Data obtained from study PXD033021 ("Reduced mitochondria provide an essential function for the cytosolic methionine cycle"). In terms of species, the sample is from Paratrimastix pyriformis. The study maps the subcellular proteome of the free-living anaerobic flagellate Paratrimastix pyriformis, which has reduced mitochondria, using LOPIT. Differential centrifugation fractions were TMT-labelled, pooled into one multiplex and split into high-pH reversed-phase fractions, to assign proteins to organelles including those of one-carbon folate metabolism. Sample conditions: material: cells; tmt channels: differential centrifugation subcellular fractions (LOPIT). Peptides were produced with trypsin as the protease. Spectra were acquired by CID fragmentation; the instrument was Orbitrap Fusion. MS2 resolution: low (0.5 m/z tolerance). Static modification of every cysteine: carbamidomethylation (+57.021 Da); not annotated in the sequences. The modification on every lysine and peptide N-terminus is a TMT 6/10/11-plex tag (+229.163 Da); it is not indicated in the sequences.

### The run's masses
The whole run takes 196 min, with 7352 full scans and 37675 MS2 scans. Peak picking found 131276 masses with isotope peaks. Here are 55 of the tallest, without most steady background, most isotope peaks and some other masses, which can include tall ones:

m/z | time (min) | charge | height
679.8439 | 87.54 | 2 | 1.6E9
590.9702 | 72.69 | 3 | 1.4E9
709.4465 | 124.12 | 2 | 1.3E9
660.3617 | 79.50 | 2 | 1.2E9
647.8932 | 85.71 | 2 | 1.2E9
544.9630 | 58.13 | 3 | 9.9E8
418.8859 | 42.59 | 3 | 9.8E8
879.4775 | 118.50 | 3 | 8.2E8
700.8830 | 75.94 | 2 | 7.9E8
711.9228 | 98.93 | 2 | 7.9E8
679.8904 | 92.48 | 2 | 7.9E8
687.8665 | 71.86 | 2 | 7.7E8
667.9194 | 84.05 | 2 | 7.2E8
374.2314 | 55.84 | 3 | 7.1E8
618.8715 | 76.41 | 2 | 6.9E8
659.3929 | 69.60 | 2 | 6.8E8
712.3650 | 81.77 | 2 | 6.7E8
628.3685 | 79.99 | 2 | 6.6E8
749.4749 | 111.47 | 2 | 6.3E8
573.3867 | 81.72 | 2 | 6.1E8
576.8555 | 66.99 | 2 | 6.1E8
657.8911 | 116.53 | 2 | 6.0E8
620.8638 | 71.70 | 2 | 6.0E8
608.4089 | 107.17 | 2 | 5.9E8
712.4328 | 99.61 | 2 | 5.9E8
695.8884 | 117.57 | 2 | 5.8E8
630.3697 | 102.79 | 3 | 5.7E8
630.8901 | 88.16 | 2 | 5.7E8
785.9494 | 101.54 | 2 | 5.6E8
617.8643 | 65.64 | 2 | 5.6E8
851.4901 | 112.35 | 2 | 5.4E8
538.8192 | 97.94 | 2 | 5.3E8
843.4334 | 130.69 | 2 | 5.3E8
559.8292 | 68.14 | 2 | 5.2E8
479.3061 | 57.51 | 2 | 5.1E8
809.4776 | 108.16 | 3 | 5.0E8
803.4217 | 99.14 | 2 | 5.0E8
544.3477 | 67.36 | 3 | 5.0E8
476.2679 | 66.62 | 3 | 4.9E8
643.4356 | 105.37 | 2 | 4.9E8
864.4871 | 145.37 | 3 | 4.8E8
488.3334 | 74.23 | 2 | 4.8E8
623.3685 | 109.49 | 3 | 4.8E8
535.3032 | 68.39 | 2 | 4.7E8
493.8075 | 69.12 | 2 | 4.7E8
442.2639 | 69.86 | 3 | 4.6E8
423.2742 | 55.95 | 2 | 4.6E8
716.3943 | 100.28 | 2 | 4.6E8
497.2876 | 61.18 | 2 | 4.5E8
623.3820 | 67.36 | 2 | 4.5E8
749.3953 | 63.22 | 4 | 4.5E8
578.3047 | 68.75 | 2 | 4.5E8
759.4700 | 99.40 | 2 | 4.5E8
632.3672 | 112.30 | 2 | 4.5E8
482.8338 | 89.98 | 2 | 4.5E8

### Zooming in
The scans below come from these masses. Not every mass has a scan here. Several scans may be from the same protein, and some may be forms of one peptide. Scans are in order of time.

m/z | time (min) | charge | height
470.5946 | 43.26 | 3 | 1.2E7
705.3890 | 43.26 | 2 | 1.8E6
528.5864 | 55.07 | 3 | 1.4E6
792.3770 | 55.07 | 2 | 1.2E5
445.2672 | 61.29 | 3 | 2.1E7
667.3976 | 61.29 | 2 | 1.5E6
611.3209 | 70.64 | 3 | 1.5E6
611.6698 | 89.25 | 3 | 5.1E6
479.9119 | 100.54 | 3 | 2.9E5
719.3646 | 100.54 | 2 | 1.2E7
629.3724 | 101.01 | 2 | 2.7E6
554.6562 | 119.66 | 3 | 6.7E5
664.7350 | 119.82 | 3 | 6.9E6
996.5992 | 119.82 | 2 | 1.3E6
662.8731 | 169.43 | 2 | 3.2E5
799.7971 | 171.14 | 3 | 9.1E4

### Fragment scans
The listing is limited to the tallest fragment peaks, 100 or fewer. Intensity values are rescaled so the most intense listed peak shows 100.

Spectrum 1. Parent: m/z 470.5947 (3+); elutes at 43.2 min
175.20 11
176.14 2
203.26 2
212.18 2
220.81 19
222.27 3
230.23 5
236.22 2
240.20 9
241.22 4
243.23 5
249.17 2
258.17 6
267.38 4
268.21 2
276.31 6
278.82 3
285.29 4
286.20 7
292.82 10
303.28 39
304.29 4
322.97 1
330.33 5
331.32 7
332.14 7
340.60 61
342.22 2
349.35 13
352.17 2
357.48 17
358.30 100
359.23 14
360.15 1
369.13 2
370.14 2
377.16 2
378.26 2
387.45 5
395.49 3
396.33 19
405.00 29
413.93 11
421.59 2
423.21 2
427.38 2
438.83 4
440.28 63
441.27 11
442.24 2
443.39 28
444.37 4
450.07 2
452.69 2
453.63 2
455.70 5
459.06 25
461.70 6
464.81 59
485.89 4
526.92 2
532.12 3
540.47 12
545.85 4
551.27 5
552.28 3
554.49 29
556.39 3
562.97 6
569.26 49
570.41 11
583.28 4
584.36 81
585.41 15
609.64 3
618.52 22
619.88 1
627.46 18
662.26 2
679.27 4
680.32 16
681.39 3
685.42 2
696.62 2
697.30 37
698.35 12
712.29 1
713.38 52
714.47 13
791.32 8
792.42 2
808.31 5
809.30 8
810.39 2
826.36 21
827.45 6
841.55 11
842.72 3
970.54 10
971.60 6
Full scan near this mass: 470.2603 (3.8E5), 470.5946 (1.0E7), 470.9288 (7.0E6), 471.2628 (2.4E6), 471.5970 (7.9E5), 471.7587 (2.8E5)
Fragment matches: y1 at 175.20 | y2 at 303.28 | y3 at 440.28 | y3^2 at 220.81 | y4 at 569.26 | y5 at 697.30 | y5^2 at 349.35 | y6 at 826.36 | y6^2 at 413.93 | y8^2 at 526.92 | b1 at 358.30 | b3 at 584.36 | b3^2 at 292.82 | b4 at 713.38 | b4^2 at 357.48 | b5 at 841.55 | b6 at 970.54 | b6^2 at 485.89 | b7^2 at 554.49 | b8^2 at 618.52 | y3-17 at 423.21 | y4-18 at 551.27 | y5-18 at 679.27 | y5-17 at 680.32 | y6-18 at 808.31 | y6-17 at 809.30 | a2 at 443.39 | a3 at 556.39 | p-18^3 at 464.81 | b1 13C at 359.23 | y3 13C at 441.27 | y4 13C at 570.41 | b3 13C at 585.41 | y5-17 13C at 681.39 | y5 13C at 698.35 | b4 13C at 714.47 | y6-17 13C at 810.39 | y6 13C at 827.45 | b5 13C at 842.72 | b6 13C at 971.60
Candidate peptides:
- QLLEQEHQR [99%]
Protein: Adenylate kinase (PAPYR_6951, A0ABQ8UE67)

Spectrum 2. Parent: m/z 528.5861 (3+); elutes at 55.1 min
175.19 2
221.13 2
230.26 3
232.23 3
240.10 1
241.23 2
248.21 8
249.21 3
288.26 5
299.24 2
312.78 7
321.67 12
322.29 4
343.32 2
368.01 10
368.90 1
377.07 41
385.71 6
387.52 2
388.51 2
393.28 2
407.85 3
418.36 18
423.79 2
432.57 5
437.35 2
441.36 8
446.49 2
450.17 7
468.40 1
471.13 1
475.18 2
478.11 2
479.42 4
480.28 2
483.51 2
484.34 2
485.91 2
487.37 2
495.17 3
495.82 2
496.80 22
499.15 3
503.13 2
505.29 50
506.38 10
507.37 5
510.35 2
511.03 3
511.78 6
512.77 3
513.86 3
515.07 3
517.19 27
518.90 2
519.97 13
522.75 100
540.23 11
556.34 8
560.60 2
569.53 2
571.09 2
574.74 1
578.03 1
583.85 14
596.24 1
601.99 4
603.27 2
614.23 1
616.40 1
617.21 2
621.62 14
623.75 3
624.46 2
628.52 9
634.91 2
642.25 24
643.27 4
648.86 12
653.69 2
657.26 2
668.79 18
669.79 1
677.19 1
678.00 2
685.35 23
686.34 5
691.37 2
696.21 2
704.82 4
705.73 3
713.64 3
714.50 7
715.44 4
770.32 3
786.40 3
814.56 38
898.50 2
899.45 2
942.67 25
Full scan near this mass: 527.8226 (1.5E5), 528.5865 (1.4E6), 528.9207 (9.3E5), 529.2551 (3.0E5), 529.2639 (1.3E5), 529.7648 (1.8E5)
Fragment matches: y1 at 175.19 | y2 at 232.23 | y3 at 418.36 | y4 at 505.29 | y5 at 642.25 | y5^2 at 321.67 | y6 at 770.32 | y6^2 at 385.71 | y7 at 899.45 | b1 at 393.28 | b2 at 556.34 | b3 at 685.35 | b4 at 814.56 | b5 at 942.67 | b6^2 at 540.23 | b7^2 at 583.85 | y6-18^2 or y6-17^2 at 377.07 | p-18^3 at 522.75 | y4 13C at 506.38 | y5 13C at 643.27 | b3 13C at 686.34
Candidate peptides:
- YYEEQHSWGR [99%]
Protein: Nuclear pore complex protein (PAPYR_4894, A0ABQ8UQW8)

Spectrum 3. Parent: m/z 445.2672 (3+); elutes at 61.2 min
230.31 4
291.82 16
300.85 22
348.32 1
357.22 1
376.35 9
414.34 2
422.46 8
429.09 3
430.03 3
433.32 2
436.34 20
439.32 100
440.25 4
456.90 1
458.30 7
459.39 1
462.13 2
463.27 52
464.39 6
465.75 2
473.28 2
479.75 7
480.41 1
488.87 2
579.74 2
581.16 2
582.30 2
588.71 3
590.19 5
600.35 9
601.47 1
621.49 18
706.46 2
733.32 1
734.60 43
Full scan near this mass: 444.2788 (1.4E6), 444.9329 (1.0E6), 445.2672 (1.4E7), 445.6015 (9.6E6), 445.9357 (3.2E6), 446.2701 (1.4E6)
Fragment matches: y1 at 376.35 | y2 at 463.27 | y3 at 600.35 | y3^2 at 300.85 | b2 at 458.30 | b3 at 621.49 | b4 at 734.60 | b5^2 at 436.34 | b6^2 at 479.75 | y3-18 at 582.30 | b2 13C at 459.39 | y2 13C at 464.39 | y3 13C at 601.47
Candidate peptides:
- VEYLHSK [99%]
Protein: non-specific serine/threonine protein kinase (PAPYR_9415, A0ABQ8U8H0)

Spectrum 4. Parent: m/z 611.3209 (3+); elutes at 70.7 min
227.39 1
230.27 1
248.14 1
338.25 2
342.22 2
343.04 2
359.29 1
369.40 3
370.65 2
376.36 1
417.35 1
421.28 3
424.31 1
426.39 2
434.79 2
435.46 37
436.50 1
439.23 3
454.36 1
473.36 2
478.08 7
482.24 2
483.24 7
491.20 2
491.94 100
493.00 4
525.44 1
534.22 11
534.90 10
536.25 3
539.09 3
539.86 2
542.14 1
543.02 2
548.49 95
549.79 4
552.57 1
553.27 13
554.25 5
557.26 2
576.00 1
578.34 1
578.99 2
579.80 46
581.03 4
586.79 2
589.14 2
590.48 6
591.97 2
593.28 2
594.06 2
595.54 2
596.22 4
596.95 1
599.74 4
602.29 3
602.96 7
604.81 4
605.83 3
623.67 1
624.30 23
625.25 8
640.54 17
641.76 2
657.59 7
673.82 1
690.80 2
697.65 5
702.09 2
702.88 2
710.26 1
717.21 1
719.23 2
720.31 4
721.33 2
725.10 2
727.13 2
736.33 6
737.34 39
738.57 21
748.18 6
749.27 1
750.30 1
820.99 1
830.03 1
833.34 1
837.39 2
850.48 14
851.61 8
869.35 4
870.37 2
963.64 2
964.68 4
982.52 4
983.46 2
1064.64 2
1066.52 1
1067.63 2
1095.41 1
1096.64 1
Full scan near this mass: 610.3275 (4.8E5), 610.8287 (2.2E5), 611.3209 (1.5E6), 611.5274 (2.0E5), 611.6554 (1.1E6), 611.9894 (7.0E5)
Fragment matches: y2 at 338.25 | y3 at 439.23 | y4 at 553.27 | y5 at 624.30 | y6 at 737.34 | y7 at 850.48 | y8 at 963.64 | b6 at 869.35 | b6^2 at 435.46 | b7 at 982.52 | b7^2 at 491.94 | b8^2 at 548.49 | b9^2 at 604.81 | b10^2 at 640.54 | y3-18 at 421.28 | y4-17 at 536.25 | y4 13C at 554.25 | y5 13C at 625.25 | y7 13C at 851.61 | b6 13C at 870.37 | b7 13C at 983.46
Candidate peptides:
- SHNDGELIIANTYR [99%]
Protein: non-specific serine/threonine protein kinase (PAPYR_9415, A0ABQ8U8H0)

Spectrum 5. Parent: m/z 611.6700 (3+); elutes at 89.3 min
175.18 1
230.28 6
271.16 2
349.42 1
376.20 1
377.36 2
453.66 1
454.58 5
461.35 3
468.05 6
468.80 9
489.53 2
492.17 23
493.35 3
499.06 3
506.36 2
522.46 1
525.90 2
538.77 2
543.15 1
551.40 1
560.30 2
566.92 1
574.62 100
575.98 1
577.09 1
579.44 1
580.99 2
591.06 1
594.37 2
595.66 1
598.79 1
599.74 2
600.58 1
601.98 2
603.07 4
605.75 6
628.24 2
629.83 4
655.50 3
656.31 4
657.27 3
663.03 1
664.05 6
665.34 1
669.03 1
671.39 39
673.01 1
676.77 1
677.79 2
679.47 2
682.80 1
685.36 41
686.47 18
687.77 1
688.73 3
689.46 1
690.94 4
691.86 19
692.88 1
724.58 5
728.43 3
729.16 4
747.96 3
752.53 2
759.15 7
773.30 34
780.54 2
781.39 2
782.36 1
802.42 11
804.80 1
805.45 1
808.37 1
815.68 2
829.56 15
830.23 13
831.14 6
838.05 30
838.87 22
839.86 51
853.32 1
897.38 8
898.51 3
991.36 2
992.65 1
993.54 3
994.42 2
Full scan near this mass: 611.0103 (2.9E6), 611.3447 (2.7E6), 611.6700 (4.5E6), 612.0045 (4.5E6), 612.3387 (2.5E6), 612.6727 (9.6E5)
Fragment matches: y5 at 685.36 | y7 at 897.38 | y9^2 at 671.39 | b1 at 377.36 | b2 at 492.17 | b4^2 at 468.80 | b6^2 at 574.62 | b7^2 at 656.31 | b8^2 at 691.86 | b9^2 at 773.30 | b10^2 at 829.56 | b2 13C at 493.35 | y5 13C at 686.47 | y7 13C at 898.51
Candidate peptides:
- FDSKPDYAYLR [99%]
Protein: non-specific serine/threonine protein kinase (PAPYR_9415, A0ABQ8U8H0)

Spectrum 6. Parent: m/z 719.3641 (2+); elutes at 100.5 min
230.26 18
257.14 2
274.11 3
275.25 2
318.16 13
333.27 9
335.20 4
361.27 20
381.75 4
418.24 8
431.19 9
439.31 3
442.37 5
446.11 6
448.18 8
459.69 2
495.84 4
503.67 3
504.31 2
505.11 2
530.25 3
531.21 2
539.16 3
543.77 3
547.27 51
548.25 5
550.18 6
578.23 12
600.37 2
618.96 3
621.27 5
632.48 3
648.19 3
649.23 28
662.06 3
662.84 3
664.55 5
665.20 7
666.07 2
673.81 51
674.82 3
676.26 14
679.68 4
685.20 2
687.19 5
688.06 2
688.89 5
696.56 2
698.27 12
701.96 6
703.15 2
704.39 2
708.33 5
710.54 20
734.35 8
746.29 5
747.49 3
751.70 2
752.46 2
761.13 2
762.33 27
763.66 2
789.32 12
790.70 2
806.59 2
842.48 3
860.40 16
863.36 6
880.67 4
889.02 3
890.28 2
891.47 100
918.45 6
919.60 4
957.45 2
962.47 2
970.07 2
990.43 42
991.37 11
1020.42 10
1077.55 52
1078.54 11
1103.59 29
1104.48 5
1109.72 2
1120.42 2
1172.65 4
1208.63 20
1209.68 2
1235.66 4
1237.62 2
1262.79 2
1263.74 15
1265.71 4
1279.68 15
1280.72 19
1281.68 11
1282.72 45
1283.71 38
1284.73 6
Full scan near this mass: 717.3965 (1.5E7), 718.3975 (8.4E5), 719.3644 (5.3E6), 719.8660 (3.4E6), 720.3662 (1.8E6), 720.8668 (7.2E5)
Fragment matches: y2 at 335.20 | y3 at 448.18 | y4 at 547.27 | y5 at 676.26 | y6 at 789.32 | y7 at 860.40 | y8 at 1020.42 | y9 at 1077.55 | b1 at 361.27 | b2 at 418.24 | b3 at 578.23 | b4 at 649.23 | b5 at 762.33 | b6 at 891.47 | b7 at 990.43 | b8 at 1103.59 | y2-17 at 318.16 | y7-18 at 842.48 | a1 at 333.27 | a3 at 550.18 | a4 at 621.27 | a5 at 734.35 | a6 at 863.36 | a7 at 962.47 | y3-17 or y7^2 at 431.19 | p-18^2 at 710.54 | y4 13C at 548.25 | b7 13C at 991.37 | y9 13C at 1078.54 | b8 13C at 1104.48
Candidate peptides:
- MGCAIEVLCR [99%]
Protein: non-specific serine/threonine protein kinase (PAPYR_9415, A0ABQ8U8H0)

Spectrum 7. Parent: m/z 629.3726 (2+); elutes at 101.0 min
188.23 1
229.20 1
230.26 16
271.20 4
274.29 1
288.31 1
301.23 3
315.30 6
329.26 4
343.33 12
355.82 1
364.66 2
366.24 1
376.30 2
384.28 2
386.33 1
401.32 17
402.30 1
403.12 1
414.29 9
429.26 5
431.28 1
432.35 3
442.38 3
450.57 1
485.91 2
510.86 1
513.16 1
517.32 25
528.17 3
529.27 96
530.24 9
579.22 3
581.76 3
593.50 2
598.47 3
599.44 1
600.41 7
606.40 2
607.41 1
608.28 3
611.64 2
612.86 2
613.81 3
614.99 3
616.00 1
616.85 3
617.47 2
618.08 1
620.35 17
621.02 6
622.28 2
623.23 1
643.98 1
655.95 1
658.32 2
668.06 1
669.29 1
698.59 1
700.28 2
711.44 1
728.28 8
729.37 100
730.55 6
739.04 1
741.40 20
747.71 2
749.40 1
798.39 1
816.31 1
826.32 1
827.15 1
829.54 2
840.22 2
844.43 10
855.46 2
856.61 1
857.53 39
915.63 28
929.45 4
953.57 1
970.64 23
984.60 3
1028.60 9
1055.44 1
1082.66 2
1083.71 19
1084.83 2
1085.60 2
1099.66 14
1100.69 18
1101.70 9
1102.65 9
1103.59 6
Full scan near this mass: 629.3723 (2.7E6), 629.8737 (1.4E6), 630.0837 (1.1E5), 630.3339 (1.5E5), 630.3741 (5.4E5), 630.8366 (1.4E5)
Fragment matches: y3 at 401.32 | y6 at 729.37 | y7 at 844.43 | y8 at 915.63 | b1 at 343.33 | b2 at 414.29 | b3 at 529.27 | b4 at 600.41 | b5 at 728.28 | b6 at 857.53 | b7 at 970.64 | b8 at 1083.71 | y2-17 at 271.20 | a1 at 315.30 | a6 at 829.54 | p-18^2 at 620.35 | y3 13C at 402.30 | y6 13C at 730.55 | b8 13C at 1084.83
Candidate peptides:
- LADAQELLR [99%]
Protein: Nuclear pore complex protein (PAPYR_4894, A0ABQ8UQW8)

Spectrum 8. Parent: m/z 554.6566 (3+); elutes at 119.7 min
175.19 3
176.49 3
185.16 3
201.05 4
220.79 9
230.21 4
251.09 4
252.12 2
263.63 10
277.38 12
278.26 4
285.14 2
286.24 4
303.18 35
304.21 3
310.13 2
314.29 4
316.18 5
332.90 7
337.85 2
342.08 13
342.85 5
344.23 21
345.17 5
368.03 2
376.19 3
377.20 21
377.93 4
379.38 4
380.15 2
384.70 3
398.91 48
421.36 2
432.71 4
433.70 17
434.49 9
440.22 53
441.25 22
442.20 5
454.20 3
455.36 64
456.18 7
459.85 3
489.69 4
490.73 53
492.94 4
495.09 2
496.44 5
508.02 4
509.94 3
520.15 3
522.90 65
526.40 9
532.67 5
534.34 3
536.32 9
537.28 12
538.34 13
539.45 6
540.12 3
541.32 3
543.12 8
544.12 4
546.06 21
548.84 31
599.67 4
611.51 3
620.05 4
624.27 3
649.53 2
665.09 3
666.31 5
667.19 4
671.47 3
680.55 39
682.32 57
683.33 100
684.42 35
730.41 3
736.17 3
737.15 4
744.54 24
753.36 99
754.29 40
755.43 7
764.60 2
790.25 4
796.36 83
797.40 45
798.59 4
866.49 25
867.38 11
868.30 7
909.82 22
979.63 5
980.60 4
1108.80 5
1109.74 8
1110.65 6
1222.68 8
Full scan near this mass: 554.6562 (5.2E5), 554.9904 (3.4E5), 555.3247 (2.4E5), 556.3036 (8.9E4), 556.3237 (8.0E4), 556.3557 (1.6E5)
Fragment matches: y1 at 175.19 | y2 at 303.18 | y3 at 440.22 | y3^2 at 220.79 | y4^2 at 277.38 | y5 at 682.32 | y6 at 753.36 | y6^2 at 377.20 | y7 at 866.49 | y7^2 at 433.70 | y8 at 979.63 | y10^2 at 611.51 | b1 at 344.23 | b4 at 683.33 | b5 at 796.36 | b5^2 at 398.91 | b6^2 at 455.36 | b8 at 1109.74 | b9 at 1222.68 | b10^2 at 680.55 | b11^2 at 744.54 | y2-18 at 285.14 | b3-17 at 537.28 | b4-17 at 666.31 | a1 at 316.18 | a3 at 526.40 | b7^2 or y8^2 at 490.73 | b3-18 or y4-17 at 536.32 | p-18^3 at 548.84 | b4 13C at 684.42 | y6 13C at 754.29 | b5 13C at 797.40 | y7 13C at 867.38 | b8 13C at 1110.65
Candidate peptides:
- NPLEIIAELHQR [99%]
Protein: Nuclear pore complex protein (PAPYR_4894, A0ABQ8UQW8)

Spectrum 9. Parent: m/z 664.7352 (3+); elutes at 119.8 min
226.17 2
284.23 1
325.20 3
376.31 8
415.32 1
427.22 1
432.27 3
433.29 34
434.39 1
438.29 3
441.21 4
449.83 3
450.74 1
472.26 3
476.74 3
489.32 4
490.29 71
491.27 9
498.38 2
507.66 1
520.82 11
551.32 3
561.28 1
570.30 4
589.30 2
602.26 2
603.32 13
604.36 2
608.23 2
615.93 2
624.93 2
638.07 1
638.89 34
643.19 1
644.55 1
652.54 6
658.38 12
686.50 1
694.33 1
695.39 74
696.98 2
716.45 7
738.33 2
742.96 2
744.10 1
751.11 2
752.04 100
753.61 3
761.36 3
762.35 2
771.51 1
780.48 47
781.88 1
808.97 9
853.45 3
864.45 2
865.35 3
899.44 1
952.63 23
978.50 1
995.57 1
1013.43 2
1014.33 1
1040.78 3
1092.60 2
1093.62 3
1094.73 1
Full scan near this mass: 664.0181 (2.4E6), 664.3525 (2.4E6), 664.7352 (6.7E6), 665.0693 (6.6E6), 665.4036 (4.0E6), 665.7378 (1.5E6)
Fragment matches: y1 at 376.31 | y2 at 433.29 | y3 at 490.29 | y4 at 603.32 | y5 at 716.45 | y8 at 1040.78 | y8^2 at 520.82 | b7 at 853.45 | b8 at 952.63 | b8^2 at 476.74 | b11^2 at 638.89 | b12^2 at 695.39 | b13^2 at 752.04 | b14^2 at 780.48 | b15^2 at 808.97 | p-18^3 at 658.38 | y2 13C at 434.39 | y3 13C at 491.27 | y4 13C at 604.36
Candidate peptides:
- TPAAPADVPQVILGGK [99%]
Protein: Adenylate kinase (PAPYR_6951, A0ABQ8UE67)

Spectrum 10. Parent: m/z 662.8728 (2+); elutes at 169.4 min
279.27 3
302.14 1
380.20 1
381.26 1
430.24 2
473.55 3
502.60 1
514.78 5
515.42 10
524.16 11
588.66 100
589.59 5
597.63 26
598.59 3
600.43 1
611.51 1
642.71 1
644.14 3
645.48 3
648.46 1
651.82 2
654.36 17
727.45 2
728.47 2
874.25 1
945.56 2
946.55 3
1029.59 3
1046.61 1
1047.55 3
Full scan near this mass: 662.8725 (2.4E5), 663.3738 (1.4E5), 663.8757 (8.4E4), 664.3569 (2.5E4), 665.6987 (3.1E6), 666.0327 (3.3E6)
Fragment matches: y2 at 279.27 | y3 at 380.20 | b7 at 945.56 | b8 at 1046.61 | b8-17 at 1029.59
Candidate peptides:
- SLPAEFATFL [90%]
Protein: non-specific serine/threonine protein kinase (PAPYR_9415, A0ABQ8U8H0)

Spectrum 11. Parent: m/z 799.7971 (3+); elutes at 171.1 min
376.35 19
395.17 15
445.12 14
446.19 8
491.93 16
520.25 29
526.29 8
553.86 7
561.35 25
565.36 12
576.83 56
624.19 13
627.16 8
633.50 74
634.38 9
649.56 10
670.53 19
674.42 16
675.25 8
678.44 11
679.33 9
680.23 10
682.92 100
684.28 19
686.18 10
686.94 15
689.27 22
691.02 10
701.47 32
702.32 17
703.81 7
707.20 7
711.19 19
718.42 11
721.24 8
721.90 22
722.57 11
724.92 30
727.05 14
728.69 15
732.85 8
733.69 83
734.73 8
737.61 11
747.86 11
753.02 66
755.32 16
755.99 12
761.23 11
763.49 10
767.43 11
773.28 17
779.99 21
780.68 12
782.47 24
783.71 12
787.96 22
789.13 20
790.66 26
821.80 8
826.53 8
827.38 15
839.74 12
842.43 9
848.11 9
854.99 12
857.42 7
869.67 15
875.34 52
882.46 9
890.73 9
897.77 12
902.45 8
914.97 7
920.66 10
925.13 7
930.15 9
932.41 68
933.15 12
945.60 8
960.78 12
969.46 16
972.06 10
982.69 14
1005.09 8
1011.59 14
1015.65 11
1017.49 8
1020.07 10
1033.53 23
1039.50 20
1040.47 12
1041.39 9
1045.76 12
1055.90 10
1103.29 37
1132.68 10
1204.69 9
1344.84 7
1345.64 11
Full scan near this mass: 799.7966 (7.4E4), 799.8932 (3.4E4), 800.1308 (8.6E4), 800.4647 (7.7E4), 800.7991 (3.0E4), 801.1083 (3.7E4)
Fragment matches: y5 at 561.35 | y6 at 689.27 | y7 at 875.34 | y8 at 932.41 | y9 at 1033.53 | y10 at 1132.68 | b5 at 701.47 | b9 at 1039.50 | b10^2 at 576.83 | b11^2 at 633.50 | b12^2 at 682.92 | b13^2 at 733.69 | b15^2 at 854.99 | b18^2 at 1005.09 | y7-18 at 857.42 | b14-18^2 at 753.02 | b20-18^2 at 1103.29 | b8 or y19-18^2 at 982.69 | b5 13C at 702.32 | b9 13C at 1040.47
Candidate peptides:
- SVTALPALGLIVTGWQDGTIR [99%]
Protein: Uncharacterized protein (PAPYR_10337, A0ABQ8U661)

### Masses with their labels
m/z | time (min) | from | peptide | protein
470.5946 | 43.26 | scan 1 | QLLEQEHQR | Adenylate kinase (A0ABQ8UE67)
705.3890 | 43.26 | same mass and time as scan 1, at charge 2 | QLLEQEHQR | Adenylate kinase (A0ABQ8UE67)
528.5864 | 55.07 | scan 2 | YYEEQHSWGR | Nuclear pore complex protein (A0ABQ8UQW8)
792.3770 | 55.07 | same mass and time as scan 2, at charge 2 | YYEEQHSWGR | Nuclear pore complex protein (A0ABQ8UQW8)
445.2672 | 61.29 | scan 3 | VEYLHSK | non-specific serine/threonine protein kinase (A0ABQ8U8H0)
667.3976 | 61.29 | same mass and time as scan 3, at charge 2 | VEYLHSK | non-specific serine/threonine protein kinase (A0ABQ8U8H0)
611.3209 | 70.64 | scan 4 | SHNDGELIIANTYR | non-specific serine/threonine protein kinase (A0ABQ8U8H0)
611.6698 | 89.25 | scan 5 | FDSKPDYAYLR | non-specific serine/threonine protein kinase (A0ABQ8U8H0)
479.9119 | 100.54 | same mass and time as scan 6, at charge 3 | MGCAIEVLCR | non-specific serine/threonine protein kinase (A0ABQ8U8H0)
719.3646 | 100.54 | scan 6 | MGCAIEVLCR | non-specific serine/threonine protein kinase (A0ABQ8U8H0)
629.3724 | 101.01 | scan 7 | LADAQELLR | Nuclear pore complex protein (A0ABQ8UQW8)
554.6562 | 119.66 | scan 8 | NPLEIIAELHQR | Nuclear pore complex protein (A0ABQ8UQW8)
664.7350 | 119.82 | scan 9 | TPAAPADVPQVILGGK | Adenylate kinase (A0ABQ8UE67)
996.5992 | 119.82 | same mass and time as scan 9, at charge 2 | TPAAPADVPQVILGGK | Adenylate kinase (A0ABQ8UE67)
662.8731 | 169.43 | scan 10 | SLPAEFATFL | non-specific serine/threonine protein kinase (A0ABQ8U8H0)
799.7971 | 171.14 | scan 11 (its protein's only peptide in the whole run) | SVTALPALGLIVTGWQDGTIR | Uncharacterized protein (A0ABQ8U661) (rests on one peptide)

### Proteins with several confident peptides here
- Scans 1 and 9: 2 peptides of Adenylate kinase (PAPYR_6951, A0ABQ8UE67). These scans cover residues 84-99 and 150-158 of its 276 residues.
- Scans 2, 7 and 8: 3 peptides of Nuclear pore complex protein (PAPYR_4894, A0ABQ8UQW8). These scans cover residues 43-54, 78-87 and 150-158 of its 716 residues.
- Scans 3, 4, 5, 6 and 10: 5 peptides of non-specific serine/threonine protein kinase (PAPYR_9415, A0ABQ8U8H0). These scans cover residues 42-55, 163-169, 280-299 and 307-317 of its 498 residues.